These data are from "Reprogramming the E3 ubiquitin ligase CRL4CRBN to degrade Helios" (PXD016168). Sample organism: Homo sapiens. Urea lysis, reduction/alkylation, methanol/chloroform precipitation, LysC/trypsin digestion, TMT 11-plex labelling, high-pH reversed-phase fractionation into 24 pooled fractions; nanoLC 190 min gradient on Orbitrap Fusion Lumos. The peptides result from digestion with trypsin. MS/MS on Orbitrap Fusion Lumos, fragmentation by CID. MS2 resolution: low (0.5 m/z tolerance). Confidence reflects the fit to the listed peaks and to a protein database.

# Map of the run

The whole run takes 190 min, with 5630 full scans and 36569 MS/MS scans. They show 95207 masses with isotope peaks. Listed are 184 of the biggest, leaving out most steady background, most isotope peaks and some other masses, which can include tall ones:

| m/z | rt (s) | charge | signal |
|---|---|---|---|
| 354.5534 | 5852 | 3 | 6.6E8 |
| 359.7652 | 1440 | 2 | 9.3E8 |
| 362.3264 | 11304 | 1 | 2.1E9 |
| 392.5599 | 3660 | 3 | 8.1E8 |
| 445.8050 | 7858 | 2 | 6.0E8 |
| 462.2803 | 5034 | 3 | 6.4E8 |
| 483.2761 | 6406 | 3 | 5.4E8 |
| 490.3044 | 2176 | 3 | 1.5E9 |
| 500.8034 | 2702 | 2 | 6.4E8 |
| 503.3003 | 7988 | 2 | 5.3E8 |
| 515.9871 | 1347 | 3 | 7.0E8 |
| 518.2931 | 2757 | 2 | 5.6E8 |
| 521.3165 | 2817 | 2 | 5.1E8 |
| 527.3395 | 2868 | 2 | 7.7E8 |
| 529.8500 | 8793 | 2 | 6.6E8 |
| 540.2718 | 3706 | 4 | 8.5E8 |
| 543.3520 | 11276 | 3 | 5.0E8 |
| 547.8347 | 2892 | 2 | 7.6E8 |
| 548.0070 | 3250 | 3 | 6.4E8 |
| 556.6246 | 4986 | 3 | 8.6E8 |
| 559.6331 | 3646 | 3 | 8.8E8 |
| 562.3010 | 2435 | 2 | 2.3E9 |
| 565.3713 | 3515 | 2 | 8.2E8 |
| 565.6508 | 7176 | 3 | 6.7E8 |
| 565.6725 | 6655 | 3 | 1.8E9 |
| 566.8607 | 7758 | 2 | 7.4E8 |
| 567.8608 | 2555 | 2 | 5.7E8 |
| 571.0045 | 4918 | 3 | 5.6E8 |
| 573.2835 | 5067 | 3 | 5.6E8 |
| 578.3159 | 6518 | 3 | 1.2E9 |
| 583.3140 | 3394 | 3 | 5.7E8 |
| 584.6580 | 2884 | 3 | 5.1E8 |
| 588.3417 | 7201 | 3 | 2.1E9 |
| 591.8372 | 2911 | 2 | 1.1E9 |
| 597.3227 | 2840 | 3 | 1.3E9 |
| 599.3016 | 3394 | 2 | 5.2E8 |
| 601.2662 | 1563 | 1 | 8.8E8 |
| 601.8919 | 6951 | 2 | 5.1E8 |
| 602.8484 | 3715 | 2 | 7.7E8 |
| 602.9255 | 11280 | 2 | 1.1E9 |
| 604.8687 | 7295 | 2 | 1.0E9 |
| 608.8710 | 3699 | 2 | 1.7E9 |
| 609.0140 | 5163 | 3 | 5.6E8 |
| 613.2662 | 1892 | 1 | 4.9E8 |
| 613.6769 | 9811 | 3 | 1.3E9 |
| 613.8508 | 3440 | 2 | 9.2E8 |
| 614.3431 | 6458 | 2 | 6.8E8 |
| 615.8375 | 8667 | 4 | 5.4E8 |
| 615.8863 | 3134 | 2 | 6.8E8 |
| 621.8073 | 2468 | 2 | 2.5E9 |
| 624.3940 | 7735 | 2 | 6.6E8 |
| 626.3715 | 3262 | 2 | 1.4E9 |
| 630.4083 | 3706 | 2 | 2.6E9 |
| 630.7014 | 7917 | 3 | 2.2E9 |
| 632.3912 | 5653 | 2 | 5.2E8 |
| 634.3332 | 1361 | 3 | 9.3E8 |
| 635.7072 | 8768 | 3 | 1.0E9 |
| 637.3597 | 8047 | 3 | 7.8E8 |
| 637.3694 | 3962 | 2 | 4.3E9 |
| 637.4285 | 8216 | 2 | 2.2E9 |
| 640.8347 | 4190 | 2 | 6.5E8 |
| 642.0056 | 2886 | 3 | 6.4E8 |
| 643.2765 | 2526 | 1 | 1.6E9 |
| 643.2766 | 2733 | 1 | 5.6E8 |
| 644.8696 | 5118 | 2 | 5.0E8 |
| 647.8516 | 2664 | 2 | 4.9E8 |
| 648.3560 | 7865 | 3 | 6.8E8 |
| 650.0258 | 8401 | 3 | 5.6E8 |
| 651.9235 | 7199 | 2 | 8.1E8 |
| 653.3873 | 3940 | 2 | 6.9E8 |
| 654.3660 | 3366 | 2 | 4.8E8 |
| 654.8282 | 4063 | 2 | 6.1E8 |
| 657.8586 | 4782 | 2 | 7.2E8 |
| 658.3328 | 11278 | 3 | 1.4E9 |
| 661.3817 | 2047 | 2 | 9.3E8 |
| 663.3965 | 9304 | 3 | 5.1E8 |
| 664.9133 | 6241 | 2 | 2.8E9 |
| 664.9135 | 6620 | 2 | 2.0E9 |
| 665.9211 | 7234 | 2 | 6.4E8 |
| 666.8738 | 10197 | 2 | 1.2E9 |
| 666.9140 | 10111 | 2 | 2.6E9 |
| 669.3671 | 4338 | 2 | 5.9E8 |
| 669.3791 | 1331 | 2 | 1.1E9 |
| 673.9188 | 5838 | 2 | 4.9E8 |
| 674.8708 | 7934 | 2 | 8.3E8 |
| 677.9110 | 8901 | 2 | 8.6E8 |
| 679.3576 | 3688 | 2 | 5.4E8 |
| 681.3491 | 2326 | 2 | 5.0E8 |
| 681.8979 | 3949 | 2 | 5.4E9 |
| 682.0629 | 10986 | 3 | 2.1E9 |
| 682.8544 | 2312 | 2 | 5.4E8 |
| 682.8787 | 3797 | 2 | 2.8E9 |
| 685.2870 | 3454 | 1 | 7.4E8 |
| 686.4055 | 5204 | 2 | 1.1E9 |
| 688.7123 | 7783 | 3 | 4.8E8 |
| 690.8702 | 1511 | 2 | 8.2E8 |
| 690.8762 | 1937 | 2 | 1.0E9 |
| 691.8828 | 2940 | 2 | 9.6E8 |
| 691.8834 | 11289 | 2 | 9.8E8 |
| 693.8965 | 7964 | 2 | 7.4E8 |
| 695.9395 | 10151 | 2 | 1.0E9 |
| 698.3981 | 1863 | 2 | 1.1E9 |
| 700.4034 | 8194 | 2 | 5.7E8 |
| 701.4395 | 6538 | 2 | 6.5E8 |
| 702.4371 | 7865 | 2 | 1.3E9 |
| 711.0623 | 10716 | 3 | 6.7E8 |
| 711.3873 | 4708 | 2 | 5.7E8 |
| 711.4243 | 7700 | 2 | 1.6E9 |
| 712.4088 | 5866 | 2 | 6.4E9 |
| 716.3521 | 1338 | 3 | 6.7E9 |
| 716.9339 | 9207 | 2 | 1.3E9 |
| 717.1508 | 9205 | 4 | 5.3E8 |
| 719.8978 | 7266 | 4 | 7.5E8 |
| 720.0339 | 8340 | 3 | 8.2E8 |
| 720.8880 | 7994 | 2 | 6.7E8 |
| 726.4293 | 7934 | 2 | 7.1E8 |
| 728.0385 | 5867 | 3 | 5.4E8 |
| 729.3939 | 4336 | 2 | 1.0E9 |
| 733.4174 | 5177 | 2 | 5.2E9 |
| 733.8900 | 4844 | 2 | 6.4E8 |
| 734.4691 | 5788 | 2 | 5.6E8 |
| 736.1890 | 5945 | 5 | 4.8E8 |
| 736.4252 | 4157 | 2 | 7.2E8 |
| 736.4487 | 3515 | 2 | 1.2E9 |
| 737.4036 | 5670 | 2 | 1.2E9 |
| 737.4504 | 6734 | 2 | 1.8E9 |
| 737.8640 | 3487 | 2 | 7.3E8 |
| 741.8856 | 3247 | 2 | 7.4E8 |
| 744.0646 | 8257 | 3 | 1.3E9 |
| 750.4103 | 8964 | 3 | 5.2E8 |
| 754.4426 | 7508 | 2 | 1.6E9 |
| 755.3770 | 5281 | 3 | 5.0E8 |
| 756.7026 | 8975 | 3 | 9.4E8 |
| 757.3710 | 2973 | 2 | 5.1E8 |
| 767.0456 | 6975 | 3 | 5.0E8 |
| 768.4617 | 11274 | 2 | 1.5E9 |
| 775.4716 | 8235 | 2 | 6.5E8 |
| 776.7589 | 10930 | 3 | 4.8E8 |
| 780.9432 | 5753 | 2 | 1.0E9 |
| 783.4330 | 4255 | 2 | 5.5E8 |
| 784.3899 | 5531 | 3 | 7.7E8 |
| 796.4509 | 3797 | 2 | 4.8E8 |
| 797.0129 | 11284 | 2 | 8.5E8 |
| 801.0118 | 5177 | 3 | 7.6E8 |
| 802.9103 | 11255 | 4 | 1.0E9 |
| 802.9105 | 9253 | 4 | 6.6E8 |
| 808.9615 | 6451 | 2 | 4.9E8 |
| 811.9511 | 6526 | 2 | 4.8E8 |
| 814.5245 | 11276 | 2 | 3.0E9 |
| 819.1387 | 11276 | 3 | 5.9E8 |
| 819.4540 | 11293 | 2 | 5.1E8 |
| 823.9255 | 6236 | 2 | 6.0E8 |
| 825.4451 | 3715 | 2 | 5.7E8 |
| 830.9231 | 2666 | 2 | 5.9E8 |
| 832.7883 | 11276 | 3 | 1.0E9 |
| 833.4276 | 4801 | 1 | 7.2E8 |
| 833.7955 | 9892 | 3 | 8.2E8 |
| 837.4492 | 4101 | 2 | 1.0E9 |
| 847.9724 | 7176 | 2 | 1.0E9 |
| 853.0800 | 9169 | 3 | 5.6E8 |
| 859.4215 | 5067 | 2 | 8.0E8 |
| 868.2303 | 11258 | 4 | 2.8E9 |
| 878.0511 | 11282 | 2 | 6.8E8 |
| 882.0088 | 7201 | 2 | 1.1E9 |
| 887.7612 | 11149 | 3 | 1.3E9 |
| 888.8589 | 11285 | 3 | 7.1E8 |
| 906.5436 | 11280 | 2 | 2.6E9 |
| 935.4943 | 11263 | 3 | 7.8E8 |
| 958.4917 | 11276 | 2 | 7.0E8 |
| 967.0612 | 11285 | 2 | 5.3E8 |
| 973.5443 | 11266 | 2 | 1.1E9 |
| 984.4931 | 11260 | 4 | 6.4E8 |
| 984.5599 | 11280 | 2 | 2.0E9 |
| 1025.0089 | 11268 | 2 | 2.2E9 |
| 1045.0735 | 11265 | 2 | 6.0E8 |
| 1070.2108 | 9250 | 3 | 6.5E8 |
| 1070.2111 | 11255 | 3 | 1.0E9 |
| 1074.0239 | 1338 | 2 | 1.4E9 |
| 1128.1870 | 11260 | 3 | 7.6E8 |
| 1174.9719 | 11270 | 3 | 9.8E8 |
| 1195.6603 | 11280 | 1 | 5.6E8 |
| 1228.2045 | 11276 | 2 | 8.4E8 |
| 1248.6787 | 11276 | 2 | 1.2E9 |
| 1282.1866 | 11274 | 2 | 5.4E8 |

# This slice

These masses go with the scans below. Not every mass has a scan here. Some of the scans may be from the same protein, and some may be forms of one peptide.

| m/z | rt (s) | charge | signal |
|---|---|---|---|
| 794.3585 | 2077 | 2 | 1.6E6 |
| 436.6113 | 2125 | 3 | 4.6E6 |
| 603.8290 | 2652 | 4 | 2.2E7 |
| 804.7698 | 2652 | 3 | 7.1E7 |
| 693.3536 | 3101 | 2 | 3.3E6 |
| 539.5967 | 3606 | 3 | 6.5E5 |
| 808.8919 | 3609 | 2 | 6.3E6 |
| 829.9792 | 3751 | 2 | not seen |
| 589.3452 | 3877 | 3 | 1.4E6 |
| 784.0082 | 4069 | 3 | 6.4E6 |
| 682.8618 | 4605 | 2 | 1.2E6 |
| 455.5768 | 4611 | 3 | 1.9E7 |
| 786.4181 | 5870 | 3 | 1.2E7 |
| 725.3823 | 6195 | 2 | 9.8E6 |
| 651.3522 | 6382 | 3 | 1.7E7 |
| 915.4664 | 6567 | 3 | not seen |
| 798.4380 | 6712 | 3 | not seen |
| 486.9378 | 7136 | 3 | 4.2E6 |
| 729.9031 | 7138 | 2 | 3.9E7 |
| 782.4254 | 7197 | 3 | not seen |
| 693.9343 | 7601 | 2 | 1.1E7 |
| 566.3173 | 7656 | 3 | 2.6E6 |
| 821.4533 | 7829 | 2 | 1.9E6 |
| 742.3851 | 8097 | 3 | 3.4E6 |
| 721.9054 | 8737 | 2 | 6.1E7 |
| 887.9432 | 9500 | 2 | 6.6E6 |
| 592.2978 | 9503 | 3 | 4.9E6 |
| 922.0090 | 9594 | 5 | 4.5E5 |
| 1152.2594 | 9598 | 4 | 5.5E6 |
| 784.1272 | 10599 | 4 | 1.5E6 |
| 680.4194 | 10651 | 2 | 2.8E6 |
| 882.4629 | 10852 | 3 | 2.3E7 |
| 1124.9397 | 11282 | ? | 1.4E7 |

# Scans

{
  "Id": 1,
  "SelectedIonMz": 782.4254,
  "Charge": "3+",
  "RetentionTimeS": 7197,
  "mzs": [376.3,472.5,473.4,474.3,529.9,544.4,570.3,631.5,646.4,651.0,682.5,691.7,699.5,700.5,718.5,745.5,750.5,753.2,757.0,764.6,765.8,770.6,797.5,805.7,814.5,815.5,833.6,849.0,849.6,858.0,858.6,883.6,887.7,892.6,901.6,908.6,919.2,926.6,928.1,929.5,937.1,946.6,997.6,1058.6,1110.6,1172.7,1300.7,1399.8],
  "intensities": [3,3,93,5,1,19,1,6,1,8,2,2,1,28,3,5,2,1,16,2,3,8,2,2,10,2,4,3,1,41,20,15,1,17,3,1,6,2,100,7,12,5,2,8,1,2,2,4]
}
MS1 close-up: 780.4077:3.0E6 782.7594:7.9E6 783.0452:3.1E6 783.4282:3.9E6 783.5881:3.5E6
Peak identities: 376.3 [y1], 473.4 [y2], 474.3 [y2 iso1], 544.4 [y3], 631.5 [y4], 646.4 [b4], 651.0 [b10^2+], 700.5 [b11^2+ or y5-H2O], 718.5 [y5], 745.5 [b5], 757.0 [b12^2+], 814.5 [b13^2+], 833.6 [y6], 849.0 [b14-H2O^2+], 858.0 [b14^2+], 858.6 [b6], 892.6 [b15-H2O^2+], 928.1 [b16-H2O^2+], 937.1 [b16^2+], 946.6 [y7], 1058.6 [b8], 1172.7 [b9], 1300.7 [b10], 1399.8 [b11]
Sequence: [+229.1629]-TEADVLAENQVLDSSAPK[+229.1629]
P(correct): 99%

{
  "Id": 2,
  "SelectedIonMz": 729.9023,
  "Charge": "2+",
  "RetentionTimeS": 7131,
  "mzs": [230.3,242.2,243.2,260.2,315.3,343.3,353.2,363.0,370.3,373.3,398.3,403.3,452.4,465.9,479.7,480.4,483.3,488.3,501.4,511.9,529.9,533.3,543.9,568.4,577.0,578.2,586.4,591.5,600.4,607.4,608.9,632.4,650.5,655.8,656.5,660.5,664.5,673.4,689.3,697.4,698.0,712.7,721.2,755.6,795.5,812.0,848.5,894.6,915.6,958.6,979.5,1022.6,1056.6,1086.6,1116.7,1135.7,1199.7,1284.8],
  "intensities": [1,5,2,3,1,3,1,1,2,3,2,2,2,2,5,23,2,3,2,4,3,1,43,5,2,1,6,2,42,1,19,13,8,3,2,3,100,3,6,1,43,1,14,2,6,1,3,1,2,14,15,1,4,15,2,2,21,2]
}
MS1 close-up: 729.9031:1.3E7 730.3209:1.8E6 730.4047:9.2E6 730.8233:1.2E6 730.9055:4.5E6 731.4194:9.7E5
Peak identities: 242.2 [y2-H2O], 260.2 [y2], 343.3 [b1], 373.3 [y3], 452.4 [a2], 480.4 [b2], 501.4 [y4], 543.9 [b7^2+], 600.4 [b8^2+], 664.5 [y5], 721.2 [precursor-H2O^2+], 795.5 [b5], 958.6 [b6], 979.5 [y8], 1086.6 [b7], 1199.7 [b8]
Sequence: [+229.1629]-IHPM[+15.9949]AYQLQL
P(correct): 99%

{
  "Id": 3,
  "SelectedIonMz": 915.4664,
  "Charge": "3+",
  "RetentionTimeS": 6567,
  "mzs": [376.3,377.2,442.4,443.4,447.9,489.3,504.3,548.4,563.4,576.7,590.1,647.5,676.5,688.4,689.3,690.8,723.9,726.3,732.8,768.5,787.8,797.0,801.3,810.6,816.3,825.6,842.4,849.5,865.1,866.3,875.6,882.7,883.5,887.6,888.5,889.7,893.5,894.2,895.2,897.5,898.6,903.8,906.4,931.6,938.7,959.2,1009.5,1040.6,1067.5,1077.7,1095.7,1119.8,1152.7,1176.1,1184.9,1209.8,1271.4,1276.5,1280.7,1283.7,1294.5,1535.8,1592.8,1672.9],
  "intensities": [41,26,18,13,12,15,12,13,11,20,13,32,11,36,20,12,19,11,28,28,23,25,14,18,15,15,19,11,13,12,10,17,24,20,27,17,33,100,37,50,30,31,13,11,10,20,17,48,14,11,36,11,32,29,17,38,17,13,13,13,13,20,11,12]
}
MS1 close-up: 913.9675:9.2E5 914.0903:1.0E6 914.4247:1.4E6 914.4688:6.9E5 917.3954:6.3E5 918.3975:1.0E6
Peak identities: 376.3 [y1], 489.3 [y2], 548.4 [y8^2+], 647.5 [y4], 676.5 [y12^2+], 688.4 [b13-H2O^2+], 723.9 [b14-H2O^2+], 732.8 [b14^2+], 768.5 [b15^2+], 797.0 [b16^2+], 810.6 [y5], 825.6 [b17^2+], 865.1 [b18-H2O^2+], 897.5 [y6], 898.6 [y6 iso1], 931.6 [b8], 959.2 [b20-H2O^2+], 1040.6 [b21-H2O^2+], 1077.7 [y8-H2O], 1095.7 [y8], 1119.8 [b23-H2O^2+], 1152.7 [y9], 1184.9 [y24^2+], 1209.8 [y10], 1280.7 [y11], 1535.8 [b15], 1592.8 [b16]
Sequence: [+229.1629]-FPGAANGSSC[+57.0215]GSAAAGGPTSYGTLK[+229.1629]
P(correct): 99%

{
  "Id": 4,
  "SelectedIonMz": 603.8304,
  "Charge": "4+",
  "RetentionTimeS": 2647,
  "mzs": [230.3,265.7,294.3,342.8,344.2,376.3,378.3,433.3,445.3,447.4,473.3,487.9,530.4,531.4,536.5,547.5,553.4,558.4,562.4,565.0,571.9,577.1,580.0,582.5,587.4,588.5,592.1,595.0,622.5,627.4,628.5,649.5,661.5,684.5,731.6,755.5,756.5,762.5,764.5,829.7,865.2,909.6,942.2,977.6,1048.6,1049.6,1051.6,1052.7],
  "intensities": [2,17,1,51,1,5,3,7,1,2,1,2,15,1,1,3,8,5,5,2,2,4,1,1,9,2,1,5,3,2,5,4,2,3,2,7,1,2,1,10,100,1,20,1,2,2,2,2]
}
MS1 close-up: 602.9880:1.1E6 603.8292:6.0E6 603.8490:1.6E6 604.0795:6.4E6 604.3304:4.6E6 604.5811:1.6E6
Peak identities: 265.7 [y3^2+], 342.8 [y5^2+ or b4^2+], 376.3 [y1], 433.3 [y2], 530.4 [y3], 531.4 [y3 iso1], 553.4 [y16^3+], 587.4 [y4 or b3], 829.7 [y16^2+ or b15^2+], 865.2 [y17^2+ or b16^2+], 942.2 [b18^2+]
Sequence: [+229.1629]-EVEPAPVGGEHPSAAAPGPGK[+229.1629]
P(correct): 99%

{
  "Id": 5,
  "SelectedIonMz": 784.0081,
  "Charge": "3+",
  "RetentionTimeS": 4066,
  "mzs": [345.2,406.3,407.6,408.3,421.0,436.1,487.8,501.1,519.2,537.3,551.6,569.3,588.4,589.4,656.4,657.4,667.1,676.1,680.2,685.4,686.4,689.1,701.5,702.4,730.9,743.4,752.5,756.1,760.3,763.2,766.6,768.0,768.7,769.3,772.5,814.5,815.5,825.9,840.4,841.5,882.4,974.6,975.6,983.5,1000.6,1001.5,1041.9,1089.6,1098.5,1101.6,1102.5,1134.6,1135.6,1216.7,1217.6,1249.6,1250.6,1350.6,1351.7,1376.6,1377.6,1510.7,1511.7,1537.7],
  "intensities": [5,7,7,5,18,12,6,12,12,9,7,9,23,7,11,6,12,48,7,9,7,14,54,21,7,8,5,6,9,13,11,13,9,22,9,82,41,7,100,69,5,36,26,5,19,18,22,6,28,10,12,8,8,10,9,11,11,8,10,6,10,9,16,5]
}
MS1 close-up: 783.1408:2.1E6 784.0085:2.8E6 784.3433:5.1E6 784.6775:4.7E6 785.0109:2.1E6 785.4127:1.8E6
Peak identities: 345.2 [b1], 406.3 [y3], 421.0 [y7^2+], 487.8 [b7^2+], 501.1 [y8^2+], 551.6 [y9^2+], 569.3 [y4], 588.4 [b4], 589.4 [b4 iso1], 656.4 [y5], 657.4 [y5 iso1], 667.1 [b10-H2O^2+], 676.1 [b10^2+], 689.1 [y11^2+], 701.5 [b5], 702.4 [b5 iso1], 743.4 [y6], 756.1 [b11^2+], 768.7 [y12^2+], 814.5 [b6], 815.5 [b6 iso1], 840.4 [y7], 841.5 [y7 iso1], 974.6 [b7], 975.6 [b7 iso1], 1000.6 [y8], 1041.9 [b16^2+], 1098.5 [b17^2+], 1101.6 [y9], 1134.6 [b8], 1216.7 [y10], 1217.6 [y10 iso1], 1249.6 [b9], 1350.6 [b10], 1376.6 [y11], 1510.7 [b11]
Sequence: [+229.1629]-DGGELLC[+57.0215]C[+57.0215]DTC[+57.0215]PSSYHIH
P(correct): 99%

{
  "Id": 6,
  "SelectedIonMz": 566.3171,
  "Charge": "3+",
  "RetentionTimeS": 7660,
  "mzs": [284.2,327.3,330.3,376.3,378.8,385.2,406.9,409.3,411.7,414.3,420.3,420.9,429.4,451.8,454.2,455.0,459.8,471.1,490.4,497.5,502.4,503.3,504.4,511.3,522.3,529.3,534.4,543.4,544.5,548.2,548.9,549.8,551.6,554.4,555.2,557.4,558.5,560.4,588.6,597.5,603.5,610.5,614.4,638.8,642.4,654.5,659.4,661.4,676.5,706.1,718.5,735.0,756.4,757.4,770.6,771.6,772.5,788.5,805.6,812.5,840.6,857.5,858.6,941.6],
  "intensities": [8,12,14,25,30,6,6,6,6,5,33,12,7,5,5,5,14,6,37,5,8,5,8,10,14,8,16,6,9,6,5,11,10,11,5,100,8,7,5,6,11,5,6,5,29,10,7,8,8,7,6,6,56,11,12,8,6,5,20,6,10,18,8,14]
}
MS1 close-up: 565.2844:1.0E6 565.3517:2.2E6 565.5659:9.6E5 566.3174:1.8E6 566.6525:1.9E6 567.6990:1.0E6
Peak identities: 330.3 [y5^2+], 378.8 [y6^2+], 409.3 [y3], 414.3 [a2], 420.3 [y7-H2O^2+], 429.4 [y7^2+], 504.4 [y4-H2O], 522.3 [y4], 529.3 [a3], 557.4 [b3], 558.5 [b3 iso1], 642.4 [y5-NH3], 654.5 [b4], 659.4 [y5], 756.4 [y6], 757.4 [y6 iso1], 840.6 [b5], 857.5 [y7], 858.6 [y7 iso1], 941.6 [b6]
Sequence: [+229.1629]-LVDPWTPHLYAR
P(correct): 99%

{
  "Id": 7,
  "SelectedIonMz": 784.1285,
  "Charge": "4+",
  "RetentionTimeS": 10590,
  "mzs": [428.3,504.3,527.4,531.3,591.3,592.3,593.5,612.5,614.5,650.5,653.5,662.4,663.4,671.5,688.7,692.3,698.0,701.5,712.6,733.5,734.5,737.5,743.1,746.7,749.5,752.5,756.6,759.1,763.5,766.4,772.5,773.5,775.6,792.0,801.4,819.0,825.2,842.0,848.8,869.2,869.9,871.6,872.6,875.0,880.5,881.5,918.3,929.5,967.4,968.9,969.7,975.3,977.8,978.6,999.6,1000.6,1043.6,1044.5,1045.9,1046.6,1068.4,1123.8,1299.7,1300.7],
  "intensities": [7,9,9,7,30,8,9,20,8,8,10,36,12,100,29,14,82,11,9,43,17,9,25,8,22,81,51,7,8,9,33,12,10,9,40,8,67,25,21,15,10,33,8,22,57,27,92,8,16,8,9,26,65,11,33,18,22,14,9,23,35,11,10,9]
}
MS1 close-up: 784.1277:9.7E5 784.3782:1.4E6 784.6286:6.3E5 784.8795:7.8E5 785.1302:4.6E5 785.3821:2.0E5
Peak identities: 504.3 [y4], 531.3 [b2], 591.3 [y5], 592.3 [y5 iso1], 612.5 [y16^3+], 662.4 [y6], 663.4 [y6 iso1], 698.0 [b16^3+], 701.5 [b4], 712.6 [y18^3+], 733.5 [y7], 734.5 [y7 iso1], 752.5 [b17^3+], 772.5 [b5], 773.5 [b5 iso1], 792.0 [y14-H2O^2+], 825.2 [b12^2+], 871.6 [b6], 872.6 [b6 iso1], 880.5 [y8], 881.5 [y8 iso1], 918.3 [y16^2+], 975.3 [y17^2+], 977.8 [b15^2+], 999.6 [b7], 1000.6 [b7 iso1], 1043.6 [y9], 1044.5 [y9 iso1], 1068.4 [y18^2+], 1299.7 [b9], 1300.7 [b9 iso1]
Sequence: [+229.1629]-WDIGAVQWNPHDSFAHYFAASSNQR
P(correct): 99%

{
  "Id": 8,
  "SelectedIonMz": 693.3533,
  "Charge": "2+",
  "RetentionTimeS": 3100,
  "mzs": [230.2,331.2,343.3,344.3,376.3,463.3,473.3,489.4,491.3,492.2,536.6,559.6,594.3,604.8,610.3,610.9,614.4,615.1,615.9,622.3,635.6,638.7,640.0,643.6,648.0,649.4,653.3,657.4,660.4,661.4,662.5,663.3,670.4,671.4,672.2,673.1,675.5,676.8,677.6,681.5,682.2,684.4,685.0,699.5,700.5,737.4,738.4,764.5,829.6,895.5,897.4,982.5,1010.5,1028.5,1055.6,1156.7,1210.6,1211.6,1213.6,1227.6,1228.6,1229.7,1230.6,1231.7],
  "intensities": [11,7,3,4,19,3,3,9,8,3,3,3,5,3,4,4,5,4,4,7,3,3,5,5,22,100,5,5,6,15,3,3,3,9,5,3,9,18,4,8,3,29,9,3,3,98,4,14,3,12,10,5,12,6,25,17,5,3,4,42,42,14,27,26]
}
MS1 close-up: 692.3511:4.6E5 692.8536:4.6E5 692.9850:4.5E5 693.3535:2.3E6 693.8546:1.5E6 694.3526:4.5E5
Peak identities: 331.2 [b1], 376.3 [y1], 463.3 [a2], 473.3 [b2-H2O], 489.4 [y2], 491.3 [b2], 492.2 [b2 iso1], 594.3 [a3], 622.3 [b3], 649.4 [y3], 684.4 [precursor-H2O^2+], 737.4 [b4], 738.4 [b4 iso1], 764.5 [y4], 895.5 [y5], 897.4 [b5], 982.5 [a6], 1010.5 [b6], 1055.6 [y6]
Sequence: [+229.1629]-TC[+57.0215]MDC[+57.0215]LK[+229.1629]
P(correct): 99%

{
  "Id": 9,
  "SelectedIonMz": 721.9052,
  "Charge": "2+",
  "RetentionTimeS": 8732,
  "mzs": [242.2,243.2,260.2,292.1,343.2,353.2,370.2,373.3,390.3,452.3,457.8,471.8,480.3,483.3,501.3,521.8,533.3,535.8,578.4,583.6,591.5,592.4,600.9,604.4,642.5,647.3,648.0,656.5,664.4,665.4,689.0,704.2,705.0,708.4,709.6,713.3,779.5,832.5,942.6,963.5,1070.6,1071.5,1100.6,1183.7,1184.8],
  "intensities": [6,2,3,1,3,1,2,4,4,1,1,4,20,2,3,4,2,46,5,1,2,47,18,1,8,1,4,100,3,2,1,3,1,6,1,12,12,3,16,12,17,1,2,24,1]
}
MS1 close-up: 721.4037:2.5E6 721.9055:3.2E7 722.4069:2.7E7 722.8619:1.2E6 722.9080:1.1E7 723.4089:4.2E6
Relative to scan 2, this peptide measures about 15.99 Da lighter. Shared peaks include that scan's b1, b2, y2, y3, y4 and y5. Moved by the same mass, divided by the ion's charge: that scan's b5 to 779.5, b6 to 942.6, b7 to 1070.6, b7^2+ to 535.8, b8 to 1183.7.
Peak identities: 242.2 [y2-H2O], 260.2 [y2], 343.2 [b1], 373.3 [y3], 390.3 [b5^2+], 452.3 [a2], 471.8 [b6^2+], 480.3 [b2], 501.3 [y4], 535.8 [b7^2+], 592.4 [b8^2+], 656.5 [b9^2+], 664.4 [y5], 708.4 [b4], 709.6 [b4 iso1], 779.5 [b5], 942.6 [b6], 963.5 [y8], 1070.6 [b7], 1071.5 [b7 iso1], 1183.7 [b8], 1184.8 [b8 iso1]
Sequence: [+229.1629]-IHPMAYQLQL
P(correct): 99%

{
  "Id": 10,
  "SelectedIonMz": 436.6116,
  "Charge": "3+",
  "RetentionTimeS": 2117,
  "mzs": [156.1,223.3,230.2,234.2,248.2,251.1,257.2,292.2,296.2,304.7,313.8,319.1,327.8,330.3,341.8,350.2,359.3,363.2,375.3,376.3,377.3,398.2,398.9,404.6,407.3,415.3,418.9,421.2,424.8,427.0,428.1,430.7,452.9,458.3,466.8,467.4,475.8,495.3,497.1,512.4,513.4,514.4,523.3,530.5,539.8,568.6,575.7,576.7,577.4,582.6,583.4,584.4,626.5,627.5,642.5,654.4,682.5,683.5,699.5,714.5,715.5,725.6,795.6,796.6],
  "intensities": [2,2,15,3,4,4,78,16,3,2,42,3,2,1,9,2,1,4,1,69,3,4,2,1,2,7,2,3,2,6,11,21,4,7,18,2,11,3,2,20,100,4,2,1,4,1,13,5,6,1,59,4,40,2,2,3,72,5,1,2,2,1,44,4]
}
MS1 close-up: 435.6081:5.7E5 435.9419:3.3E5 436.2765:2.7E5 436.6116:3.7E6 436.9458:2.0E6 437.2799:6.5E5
Peak identities: 292.2 [b4^2+], 313.8 [y3^2+], 341.8 [b5^2+], 363.2 [y4^2+], 376.3 [y1], 377.3 [y1 iso1], 430.7 [precursor-H2O^3+], 466.8 [b7^2+], 512.4 [b3], 513.4 [y2], 514.4 [y2 iso1], 583.4 [b4], 584.4 [b4 iso1], 626.5 [y3], 627.5 [y3 iso1], 682.5 [b5], 683.5 [b5 iso1], 725.6 [y4], 795.6 [b6]
Sequence: [+229.1629]-PANAVLHK[+229.1629]
P(correct): 99%

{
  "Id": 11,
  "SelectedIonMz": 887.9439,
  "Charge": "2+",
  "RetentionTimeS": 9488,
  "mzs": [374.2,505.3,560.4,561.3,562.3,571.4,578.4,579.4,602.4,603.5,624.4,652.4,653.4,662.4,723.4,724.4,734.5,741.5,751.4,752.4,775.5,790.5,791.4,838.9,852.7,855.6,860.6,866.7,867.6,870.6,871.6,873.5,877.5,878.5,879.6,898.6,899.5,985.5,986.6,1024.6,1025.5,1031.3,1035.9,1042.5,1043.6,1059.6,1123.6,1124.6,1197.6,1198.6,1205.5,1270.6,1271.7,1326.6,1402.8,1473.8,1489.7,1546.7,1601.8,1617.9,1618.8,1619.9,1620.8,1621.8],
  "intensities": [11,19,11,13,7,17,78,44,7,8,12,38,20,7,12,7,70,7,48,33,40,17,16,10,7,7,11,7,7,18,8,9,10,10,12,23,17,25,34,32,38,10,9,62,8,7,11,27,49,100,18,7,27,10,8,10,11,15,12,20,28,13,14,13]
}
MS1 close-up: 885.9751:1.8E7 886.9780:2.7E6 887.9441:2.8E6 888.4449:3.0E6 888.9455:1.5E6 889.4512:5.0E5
Peak identities: 374.2 [b2], 505.3 [b3], 560.4 [y4-H2O], 561.3 [y4-NH3], 578.4 [y4], 624.4 [a4], 652.4 [b4], 653.4 [b4 iso1], 723.4 [a5], 751.4 [b5], 790.5 [y6], 877.5 [y7], 898.6 [b6], 899.5 [b6 iso1], 985.5 [b7], 1024.6 [y8], 1123.6 [y9], 1197.6 [b9], 1270.6 [y10]
Sequence: [+229.1629]-GSMFVFSPDQFQR
P(correct): 99%

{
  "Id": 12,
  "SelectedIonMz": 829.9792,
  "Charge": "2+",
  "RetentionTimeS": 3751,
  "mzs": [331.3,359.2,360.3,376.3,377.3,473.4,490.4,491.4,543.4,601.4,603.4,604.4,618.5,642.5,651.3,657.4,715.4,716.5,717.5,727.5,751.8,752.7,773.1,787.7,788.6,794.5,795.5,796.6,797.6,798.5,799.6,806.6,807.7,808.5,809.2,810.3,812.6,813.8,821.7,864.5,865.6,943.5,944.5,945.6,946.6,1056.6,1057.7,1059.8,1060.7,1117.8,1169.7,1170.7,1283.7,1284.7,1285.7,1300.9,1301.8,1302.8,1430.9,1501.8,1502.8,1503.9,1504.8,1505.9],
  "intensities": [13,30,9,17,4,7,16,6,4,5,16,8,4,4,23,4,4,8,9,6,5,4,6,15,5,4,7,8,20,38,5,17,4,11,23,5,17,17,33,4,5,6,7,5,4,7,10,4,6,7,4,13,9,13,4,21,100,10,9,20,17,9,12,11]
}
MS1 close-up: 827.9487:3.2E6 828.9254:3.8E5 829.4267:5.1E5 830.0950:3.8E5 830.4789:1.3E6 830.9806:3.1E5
Peak identities: 331.3 [a1], 359.2 [b1], 360.3 [b1 iso1], 376.3 [y1], 377.3 [y1 iso1], 490.4 [y2], 491.4 [y2 iso1], 543.4 [b3], 603.4 [y3], 604.4 [y3 iso1], 657.4 [b5], 716.5 [y4], 787.7 [y5], 788.6 [y5 iso1], 943.5 [b9], 1056.6 [b10], 1059.8 [y9], 1169.7 [b11], 1283.7 [b12], 1300.9 [y12]
Sequence: [+229.1629]-EPSGGGGTALLNK[+229.1629]
P(correct): 99%

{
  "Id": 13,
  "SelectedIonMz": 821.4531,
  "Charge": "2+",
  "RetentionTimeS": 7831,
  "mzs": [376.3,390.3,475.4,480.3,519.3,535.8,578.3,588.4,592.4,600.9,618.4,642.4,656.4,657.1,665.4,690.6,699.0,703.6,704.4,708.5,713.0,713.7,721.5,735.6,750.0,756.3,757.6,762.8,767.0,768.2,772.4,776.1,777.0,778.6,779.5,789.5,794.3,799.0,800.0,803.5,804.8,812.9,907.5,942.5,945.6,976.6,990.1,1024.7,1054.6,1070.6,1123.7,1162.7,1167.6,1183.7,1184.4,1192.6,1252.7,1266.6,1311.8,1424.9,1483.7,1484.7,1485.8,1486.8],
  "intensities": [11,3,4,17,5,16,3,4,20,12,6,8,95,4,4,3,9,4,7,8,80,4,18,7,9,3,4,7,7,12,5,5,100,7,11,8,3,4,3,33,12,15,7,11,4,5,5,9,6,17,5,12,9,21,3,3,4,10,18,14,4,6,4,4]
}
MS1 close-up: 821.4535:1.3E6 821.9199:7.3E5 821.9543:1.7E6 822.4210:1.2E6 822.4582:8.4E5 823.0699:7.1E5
Compared with scan 9, the neutral mass is about 199.10 Da heavier. Shared peaks include that scan's b4, b5, b6, b7, b7^2+, b8, b8^2+ and b9^2+. Moved by the same mass: that scan's y8 to 1162.7 (y10 here).
Peak identities: 480.3 [b2], 535.8 [b7^2+], 592.4 [b8^2+], 656.4 [b9^2+], 708.5 [b4], 713.0 [b10^2+], 777.0 [b11^2+], 779.5 [b5], 942.5 [b6], 1070.6 [b7], 1162.7 [y10], 1183.7 [b8], 1311.8 [b9], 1424.9 [b10]
Sequence: [+229.1629]-IHPMAYQLQLQA
P(correct): 99%

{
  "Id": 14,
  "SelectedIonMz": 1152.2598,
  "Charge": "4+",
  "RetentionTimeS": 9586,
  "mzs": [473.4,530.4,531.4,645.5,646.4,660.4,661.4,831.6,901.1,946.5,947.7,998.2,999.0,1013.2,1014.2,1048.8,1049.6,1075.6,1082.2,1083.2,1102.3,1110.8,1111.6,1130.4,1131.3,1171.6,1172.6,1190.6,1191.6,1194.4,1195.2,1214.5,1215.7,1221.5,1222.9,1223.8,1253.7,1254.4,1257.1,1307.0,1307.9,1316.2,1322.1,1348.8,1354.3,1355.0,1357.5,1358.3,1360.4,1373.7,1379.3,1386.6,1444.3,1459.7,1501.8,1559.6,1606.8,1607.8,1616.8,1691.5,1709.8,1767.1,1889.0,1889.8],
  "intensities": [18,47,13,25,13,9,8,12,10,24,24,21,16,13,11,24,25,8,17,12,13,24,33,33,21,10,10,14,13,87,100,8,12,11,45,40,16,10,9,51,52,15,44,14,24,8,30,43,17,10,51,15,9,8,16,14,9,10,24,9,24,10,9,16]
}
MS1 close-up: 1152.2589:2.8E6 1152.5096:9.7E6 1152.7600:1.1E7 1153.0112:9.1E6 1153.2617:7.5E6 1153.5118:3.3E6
Peak identities: 473.4 [y2], 530.4 [y3], 645.5 [y4], 646.4 [y4 iso1], 660.4 [b4], 831.6 [y5], 946.5 [y6], 998.2 [y15^2+], 1013.2 [b16^2+], 1048.8 [b17^2+], 1075.6 [y7], 1082.2 [y17^2+], 1110.8 [y18^2+], 1130.4 [b18^2+], 1171.6 [b8], 1172.6 [y8-H2O], 1190.6 [y8], 1191.6 [y8 iso1], 1194.4 [b19^2+], 1222.9 [b20^2+], 1307.0 [b22^2+], 1357.5 [b23^2+], 1606.8 [y11]
Sequence: [+229.1629]-NTNTPNNWDTAFGHPQAYQGPATGDDDDWDEDWDGPK[+229.1629]
P(correct): 90%

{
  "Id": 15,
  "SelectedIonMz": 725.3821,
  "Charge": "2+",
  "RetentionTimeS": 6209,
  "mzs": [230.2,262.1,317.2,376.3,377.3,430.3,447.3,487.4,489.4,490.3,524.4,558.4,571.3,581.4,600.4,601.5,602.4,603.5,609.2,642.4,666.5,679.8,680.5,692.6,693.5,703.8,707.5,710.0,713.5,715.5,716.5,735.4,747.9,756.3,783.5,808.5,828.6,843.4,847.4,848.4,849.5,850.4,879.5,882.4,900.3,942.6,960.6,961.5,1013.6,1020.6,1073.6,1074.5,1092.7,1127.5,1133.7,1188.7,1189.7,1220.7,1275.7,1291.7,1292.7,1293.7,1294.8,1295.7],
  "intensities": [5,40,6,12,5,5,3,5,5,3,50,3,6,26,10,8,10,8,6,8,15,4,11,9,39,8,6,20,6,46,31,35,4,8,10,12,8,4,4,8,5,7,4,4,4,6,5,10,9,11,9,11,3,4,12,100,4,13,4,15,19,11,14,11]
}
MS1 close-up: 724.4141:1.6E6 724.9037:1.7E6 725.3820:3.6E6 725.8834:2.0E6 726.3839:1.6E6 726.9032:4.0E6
Peak identities: 262.1 [y2], 317.2 [b1], 377.3 [y3], 430.3 [b2], 487.4 [b3], 558.4 [y10-H2O^2+], 600.4 [b4], 715.5 [b5], 735.4 [y6], 828.6 [b6], 850.4 [y7], 942.6 [b7], 1020.6 [y9], 1073.6 [b8], 1133.7 [y10], 1188.7 [b9], 1189.7 [b9 iso1], 1275.7 [b10]
Sequence: [+229.1629]-SLGLDINMDSR
P(correct): 99%

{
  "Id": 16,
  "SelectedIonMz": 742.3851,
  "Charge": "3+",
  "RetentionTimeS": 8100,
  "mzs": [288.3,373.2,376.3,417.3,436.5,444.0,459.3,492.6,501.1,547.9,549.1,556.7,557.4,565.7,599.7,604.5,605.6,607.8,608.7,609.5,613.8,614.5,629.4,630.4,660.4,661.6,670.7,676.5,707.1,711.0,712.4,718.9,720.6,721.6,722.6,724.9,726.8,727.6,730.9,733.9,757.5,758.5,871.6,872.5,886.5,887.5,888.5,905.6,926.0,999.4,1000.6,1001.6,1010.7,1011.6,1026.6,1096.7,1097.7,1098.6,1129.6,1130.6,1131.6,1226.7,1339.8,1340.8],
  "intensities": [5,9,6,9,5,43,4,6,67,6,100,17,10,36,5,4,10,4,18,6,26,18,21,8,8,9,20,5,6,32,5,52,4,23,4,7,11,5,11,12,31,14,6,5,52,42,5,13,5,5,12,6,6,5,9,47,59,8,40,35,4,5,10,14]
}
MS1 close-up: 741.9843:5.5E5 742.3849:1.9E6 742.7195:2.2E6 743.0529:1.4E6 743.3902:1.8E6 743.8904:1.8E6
Peak identities: 288.3 [y2], 417.3 [y3], 444.0 [y7^2+], 459.3 [b2], 549.1 [y9^2+], 565.7 [b8^2+], 604.5 [y10-H2O^2+], 613.8 [b9^2+ or y10^2+], 629.4 [b4], 630.4 [b4 iso1], 660.4 [y5], 661.6 [b10-H2O^2+], 670.7 [b10^2+], 718.9 [b11^2+], 757.5 [b5], 758.5 [b5 iso1], 871.6 [b6], 886.5 [y7], 1000.6 [b7], 1001.6 [b7 iso1], 1096.7 [y9], 1129.6 [b8], 1130.6 [b8 iso1], 1226.7 [b9], 1339.8 [b10]
Sequence: [+229.1629]-TQGLQNEEPLPEGWEIR
P(correct): 99%

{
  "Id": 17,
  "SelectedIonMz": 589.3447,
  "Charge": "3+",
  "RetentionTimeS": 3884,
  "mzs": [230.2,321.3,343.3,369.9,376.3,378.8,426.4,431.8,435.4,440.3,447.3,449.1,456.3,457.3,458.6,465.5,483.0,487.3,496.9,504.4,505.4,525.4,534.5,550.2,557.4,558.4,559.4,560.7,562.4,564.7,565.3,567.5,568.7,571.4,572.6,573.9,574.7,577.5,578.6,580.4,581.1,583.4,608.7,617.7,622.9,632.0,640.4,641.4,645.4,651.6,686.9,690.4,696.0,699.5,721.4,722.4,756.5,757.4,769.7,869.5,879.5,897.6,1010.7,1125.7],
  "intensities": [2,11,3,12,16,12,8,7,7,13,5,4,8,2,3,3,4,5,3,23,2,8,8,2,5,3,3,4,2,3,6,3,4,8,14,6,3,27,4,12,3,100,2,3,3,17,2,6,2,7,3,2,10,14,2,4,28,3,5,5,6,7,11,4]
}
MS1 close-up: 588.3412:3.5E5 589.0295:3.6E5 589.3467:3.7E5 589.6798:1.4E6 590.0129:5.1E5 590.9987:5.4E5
Peak identities: 321.3 [y3^2+], 343.3 [b1], 376.3 [y1], 378.8 [y4^2+], 435.4 [y5^2+], 440.3 [b6-H2O^2+], 456.3 [b2], 457.3 [b2 iso1], 487.3 [y2-NH3], 504.4 [y2], 505.4 [y2 iso1], 534.5 [y7^2+], 557.4 [a3], 583.4 [precursor-H2O^3+], 632.0 [b9^2+], 641.4 [y3], 696.0 [b10^2+], 699.5 [b4], 756.5 [y4], 757.4 [y4 iso1], 869.5 [y5], 879.5 [b6-H2O], 897.6 [b6], 1010.7 [b7], 1125.7 [b8]
Sequence: [+229.1629]-LLENPTIN[+0.9840]HQK[+229.1629]
P(correct): 99%

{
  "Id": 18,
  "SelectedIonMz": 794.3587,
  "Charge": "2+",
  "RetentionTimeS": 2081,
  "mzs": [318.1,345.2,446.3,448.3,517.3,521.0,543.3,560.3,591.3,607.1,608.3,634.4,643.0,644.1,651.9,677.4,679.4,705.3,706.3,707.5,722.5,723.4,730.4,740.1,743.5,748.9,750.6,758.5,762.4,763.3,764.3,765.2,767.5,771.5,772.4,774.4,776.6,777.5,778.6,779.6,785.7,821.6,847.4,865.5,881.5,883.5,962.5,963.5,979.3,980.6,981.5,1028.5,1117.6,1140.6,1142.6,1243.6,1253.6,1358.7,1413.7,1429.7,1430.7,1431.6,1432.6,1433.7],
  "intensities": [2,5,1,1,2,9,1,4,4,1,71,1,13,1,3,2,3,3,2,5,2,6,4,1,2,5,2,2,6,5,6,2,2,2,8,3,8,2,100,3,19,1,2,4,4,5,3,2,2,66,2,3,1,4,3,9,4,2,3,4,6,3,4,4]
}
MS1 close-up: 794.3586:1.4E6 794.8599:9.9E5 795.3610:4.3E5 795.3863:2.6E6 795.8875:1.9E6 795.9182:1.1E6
Peak identities: 345.2 [b1], 446.3 [b2], 448.3 [y3], 543.3 [b3-NH3], 560.3 [b3], 591.3 [y4-NH3], 608.3 [y4], 679.4 [a4], 705.3 [y5-H2O], 707.5 [b4], 723.4 [y5], 785.7 [precursor-H2O^2+], 865.5 [b6], 881.5 [y7], 962.5 [b7-H2O], 980.6 [b7], 981.5 [b7 iso1], 1028.5 [y8], 1140.6 [b8], 1142.6 [y9], 1243.6 [y10], 1253.6 [b9], 1413.7 [b10]
Sequence: [+229.1629]-DTNFGTN[+0.9840]C[+57.0215]IC[+57.0215]R
P(correct): 99%

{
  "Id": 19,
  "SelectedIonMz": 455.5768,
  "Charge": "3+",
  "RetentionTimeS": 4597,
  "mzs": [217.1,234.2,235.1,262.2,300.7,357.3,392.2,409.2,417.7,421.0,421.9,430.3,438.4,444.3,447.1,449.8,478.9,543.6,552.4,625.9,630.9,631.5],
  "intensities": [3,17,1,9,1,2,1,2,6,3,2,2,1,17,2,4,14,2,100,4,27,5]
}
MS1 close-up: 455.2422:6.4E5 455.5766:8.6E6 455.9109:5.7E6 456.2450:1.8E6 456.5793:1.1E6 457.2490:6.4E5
Peak identities: 234.2 [a2], 262.2 [b2 or b4^2+], 357.3 [y4^2+], 409.2 [b3], 449.8 [precursor-H2O^3+], 478.9 [y6^2+], 552.4 [y7^2+], 625.9 [y8^2+]
Sequence: NFFNELSHK[+229.1629]
P(correct): 99%

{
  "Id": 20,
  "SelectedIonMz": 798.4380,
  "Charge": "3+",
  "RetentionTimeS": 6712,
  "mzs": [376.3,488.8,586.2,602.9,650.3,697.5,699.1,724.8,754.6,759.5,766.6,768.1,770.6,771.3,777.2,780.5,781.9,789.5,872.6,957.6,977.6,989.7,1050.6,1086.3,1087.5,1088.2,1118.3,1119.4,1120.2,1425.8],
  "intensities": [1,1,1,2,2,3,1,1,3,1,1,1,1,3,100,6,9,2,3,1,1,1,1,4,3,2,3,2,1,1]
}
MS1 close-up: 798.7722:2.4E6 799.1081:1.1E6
Peak identities: 872.6 [y11^2+]
Sequence: [+229.1629]-WSM[+15.9949]PELAEVEENK[+229.1629]K[+229.1629]
P(correct): 90%

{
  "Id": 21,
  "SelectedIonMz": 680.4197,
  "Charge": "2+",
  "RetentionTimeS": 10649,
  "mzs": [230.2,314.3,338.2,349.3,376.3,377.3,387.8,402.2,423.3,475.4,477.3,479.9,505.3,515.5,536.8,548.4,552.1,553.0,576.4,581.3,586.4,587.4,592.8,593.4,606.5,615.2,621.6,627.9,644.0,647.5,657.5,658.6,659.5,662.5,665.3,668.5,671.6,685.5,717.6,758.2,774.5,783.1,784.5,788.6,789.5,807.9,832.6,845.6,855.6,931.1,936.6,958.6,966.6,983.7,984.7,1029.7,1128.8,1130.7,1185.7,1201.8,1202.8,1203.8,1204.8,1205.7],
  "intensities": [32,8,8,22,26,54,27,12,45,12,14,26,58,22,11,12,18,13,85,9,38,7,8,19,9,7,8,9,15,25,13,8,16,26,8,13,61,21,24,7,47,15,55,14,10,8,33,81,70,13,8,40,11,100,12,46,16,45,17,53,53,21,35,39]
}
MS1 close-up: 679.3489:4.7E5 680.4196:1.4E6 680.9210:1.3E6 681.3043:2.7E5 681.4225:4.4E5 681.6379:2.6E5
Peak identities: 314.3 [y3-NH3], 349.3 [a1], 377.3 [b1], 402.2 [y4], 477.3 [a2], 505.3 [b2], 515.5 [y5], 548.4 [a3], 576.4 [b3], 586.4 [y6], 587.4 [y6 iso1], 647.5 [a4], 657.5 [b4-H2O], 668.5 [y7-NH3], 671.6 [precursor-H2O^2+], 685.5 [y7], 774.5 [b5], 784.5 [y8], 845.6 [b6], 855.6 [y9], 958.6 [b7], 966.6 [y10-NH3], 983.7 [y10], 984.7 [y10 iso1], 1029.7 [b8], 1128.8 [b9], 1185.7 [b10]
Sequence: [+229.1629]-FQAVVALAVGR
P(correct): 99%

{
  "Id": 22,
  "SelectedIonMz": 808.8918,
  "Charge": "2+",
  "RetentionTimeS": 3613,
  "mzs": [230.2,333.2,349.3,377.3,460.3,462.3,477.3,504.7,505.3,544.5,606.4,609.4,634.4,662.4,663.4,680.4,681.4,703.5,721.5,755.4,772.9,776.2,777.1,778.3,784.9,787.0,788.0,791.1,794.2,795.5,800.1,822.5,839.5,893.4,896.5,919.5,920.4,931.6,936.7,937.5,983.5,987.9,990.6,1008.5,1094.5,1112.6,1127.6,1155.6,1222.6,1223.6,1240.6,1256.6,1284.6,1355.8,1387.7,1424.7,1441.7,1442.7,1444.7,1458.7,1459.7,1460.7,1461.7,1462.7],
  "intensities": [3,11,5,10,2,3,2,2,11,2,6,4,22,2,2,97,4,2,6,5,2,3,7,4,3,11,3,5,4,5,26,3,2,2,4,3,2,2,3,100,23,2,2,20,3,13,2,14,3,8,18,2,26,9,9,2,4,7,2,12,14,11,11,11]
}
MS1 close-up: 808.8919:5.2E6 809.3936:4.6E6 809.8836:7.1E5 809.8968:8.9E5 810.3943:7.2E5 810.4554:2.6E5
Peak identities: 333.2 [y3], 349.3 [a1], 377.3 [b1], 462.3 [y4], 477.3 [a2], 505.3 [b2], 606.4 [a3], 609.4 [y5], 634.4 [b3], 662.4 [y6-H2O], 680.4 [y6], 681.4 [y6 iso1], 703.5 [b4-H2O], 721.5 [b4], 795.5 [y7], 800.1 [precursor-H2O^2+], 822.5 [b5], 896.5 [y8], 919.5 [b6-H2O], 937.5 [b6], 983.5 [y9], 990.6 [b7-H2O], 1008.5 [b7], 1094.5 [y10-H2O], 1112.6 [y10], 1127.6 [a8], 1155.6 [b8], 1222.6 [y11-H2O], 1223.6 [y11-NH3], 1240.6 [y11], 1256.6 [a9], 1284.6 [b9], 1355.8 [b10], 1424.7 [b11-H2O], 1442.7 [b11]
Sequence: [+229.1629]-FQESTDAFEASR
P(correct): 99%

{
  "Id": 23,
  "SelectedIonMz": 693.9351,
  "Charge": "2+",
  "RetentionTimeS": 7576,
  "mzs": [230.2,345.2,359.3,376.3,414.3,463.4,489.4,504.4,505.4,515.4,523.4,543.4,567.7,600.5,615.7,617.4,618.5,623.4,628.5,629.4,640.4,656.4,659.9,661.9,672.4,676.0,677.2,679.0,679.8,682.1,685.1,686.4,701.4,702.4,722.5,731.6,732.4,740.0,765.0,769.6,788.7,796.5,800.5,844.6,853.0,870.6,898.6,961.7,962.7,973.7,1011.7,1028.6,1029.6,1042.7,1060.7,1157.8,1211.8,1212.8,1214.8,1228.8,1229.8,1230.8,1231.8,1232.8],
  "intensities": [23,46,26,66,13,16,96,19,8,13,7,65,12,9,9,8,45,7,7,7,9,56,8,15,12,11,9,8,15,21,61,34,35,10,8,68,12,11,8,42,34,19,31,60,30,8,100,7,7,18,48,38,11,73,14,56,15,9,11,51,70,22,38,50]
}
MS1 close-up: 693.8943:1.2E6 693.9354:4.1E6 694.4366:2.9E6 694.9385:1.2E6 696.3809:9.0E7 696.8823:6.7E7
Peak identities: 359.3 [y1-NH3], 376.3 [y1], 414.3 [b2], 489.4 [y2], 515.4 [a3], 543.4 [b3], 600.5 [y3-H2O], 618.5 [y3], 628.5 [a4], 656.4 [b4], 685.1 [precursor-H2O^2+], 731.6 [y4], 732.4 [y4 iso1], 769.6 [b5], 844.6 [y5], 870.6 [a6], 898.6 [b6], 973.7 [y6], 1011.7 [b7], 1060.7 [y7]
Sequence: [+229.1629]-PSEILEIK[+229.1629]
P(correct): 99%

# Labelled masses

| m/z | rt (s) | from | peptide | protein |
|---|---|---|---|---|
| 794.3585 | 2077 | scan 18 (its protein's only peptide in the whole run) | [+229.1629]-DTNFGTN[+0.9840]C[+57.0215]IC[+57.0215]R | BUD31 (rests on one peptide) |
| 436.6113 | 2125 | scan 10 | [+229.1629]-PANAVLHK[+229.1629] | CHD4 (or a close relative) |
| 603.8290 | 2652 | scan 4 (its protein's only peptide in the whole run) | [+229.1629]-EVEPAPVGGEHPSAAAPGPGK[+229.1629] | RPUSD2 (rests on one peptide) |
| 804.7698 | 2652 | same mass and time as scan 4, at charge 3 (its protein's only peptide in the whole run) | [+229.1629]-EVEPAPVGGEHPSAAAPGPGK[+229.1629] | RPUSD2 (rests on one peptide) |
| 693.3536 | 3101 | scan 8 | [+229.1629]-TC[+57.0215]MDC[+57.0215]LK[+229.1629] | SMC1B |
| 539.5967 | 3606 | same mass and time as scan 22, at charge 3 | [+229.1629]-FQESTDAFEASR | SMC1B |
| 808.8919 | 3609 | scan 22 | [+229.1629]-FQESTDAFEASR | SMC1B |
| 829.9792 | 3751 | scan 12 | [+229.1629]-EPSGGGGTALLNK[+229.1629] | ZFP36L2 |
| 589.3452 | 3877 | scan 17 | [+229.1629]-LLENPTIN[+0.9840]HQK[+229.1629] | NCAPD2 |
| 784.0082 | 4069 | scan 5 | [+229.1629]-DGGELLC[+57.0215]C[+57.0215]DTC[+57.0215]PSSYHIH | CHD4 |
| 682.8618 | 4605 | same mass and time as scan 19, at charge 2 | NFFNELSHK[+229.1629] | NCAPD2 |
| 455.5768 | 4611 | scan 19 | NFFNELSHK[+229.1629] | NCAPD2 |
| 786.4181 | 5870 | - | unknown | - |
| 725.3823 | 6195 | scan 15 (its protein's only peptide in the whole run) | [+229.1629]-SLGLDINMDSR | CENPN (rests on one peptide) |
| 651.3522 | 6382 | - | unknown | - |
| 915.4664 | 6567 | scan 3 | [+229.1629]-FPGAANGSSC[+57.0215]GSAAAGGPTSYGTLK[+229.1629] | ZFP36L2 |
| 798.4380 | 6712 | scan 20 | [+229.1629]-WSM[+15.9949]PELAEVEENK[+229.1629]K[+229.1629] | CHD4 |
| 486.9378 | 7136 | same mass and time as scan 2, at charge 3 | [+229.1629]-IHPM[+15.9949]AYQLQL | CSNK2B |
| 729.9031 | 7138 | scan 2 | [+229.1629]-IHPM[+15.9949]AYQLQL | CSNK2B |
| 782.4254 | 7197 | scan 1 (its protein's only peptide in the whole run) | [+229.1629]-TEADVLAENQVLDSSAPK[+229.1629] | NUFIP1 (rests on one peptide) |
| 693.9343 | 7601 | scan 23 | [+229.1629]-PSEILEIK[+229.1629] | METTL9 |
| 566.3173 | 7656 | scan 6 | [+229.1629]-LVDPWTPHLYAR | NCAPD2 |
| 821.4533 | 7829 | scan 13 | [+229.1629]-IHPMAYQLQLQA | CSNK2B |
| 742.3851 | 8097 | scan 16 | [+229.1629]-TQGLQNEEPLPEGWEIR | WWP1 |
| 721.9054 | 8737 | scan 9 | [+229.1629]-IHPMAYQLQL | CSNK2B |
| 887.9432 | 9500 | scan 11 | [+229.1629]-GSMFVFSPDQFQR | METTL9 |
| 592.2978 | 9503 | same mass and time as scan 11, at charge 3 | [+229.1629]-GSMFVFSPDQFQR | METTL9 |
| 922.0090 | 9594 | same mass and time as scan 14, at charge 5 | [+229.1629]-NTNTPNNWDTAFGHPQAYQGPATGDDDDWDEDWDGPK[+229.1629] | SNX9 |
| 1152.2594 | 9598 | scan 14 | [+229.1629]-NTNTPNNWDTAFGHPQAYQGPATGDDDDWDEDWDGPK[+229.1629] | SNX9 |
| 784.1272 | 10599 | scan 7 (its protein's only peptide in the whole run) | [+229.1629]-WDIGAVQWNPHDSFAHYFAASSNQR | WDR59 (rests on one peptide) |
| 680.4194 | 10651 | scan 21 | [+229.1629]-FQAVVALAVGR | NCAPD2 |
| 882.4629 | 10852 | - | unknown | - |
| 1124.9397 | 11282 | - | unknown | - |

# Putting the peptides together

- Scans 2, 9 and 13: 2 peptides of Casein kinase II subunit beta (CSNK2B, P67870). These scans cover residues 192-203 of its 215 residues.
- Scans 3 and 12: 2 peptides of mRNA decay activator protein ZFP36L2 (ZFP36L2, P47974). These scans cover residues 78-115 of its 494 residues.
- Scans 5, 10 and 20: 3 peptides of Chromodomain-helicase-DNA-binding protein 4 (CHD4, Q14839). These scans cover residues 457-474, 1516-1529 and 1845-1852 of its 1912 residues. 1 of the peptides could also come from a close relative.
- Scans 6, 17, 19 and 21: 4 peptides of Condensin complex subunit 1 (NCAPD2, Q15021). These scans cover residues 205-215, 402-412, 1089-1100 and 1151-1159 of its 1401 residues.
- Scans 8 and 22: 2 peptides of Structural maintenance of chromosomes protein 1B (SMC1B, Q8NDV3). These scans cover residues 444-450 and 1034-1045 of its 1235 residues.
- Scans 11 and 23: 2 peptides of Protein-L-histidine N-pros-methyltransferase (METTL9, Q9H1A3). These scans cover residues 124-136 and 258-265 of its 318 residues.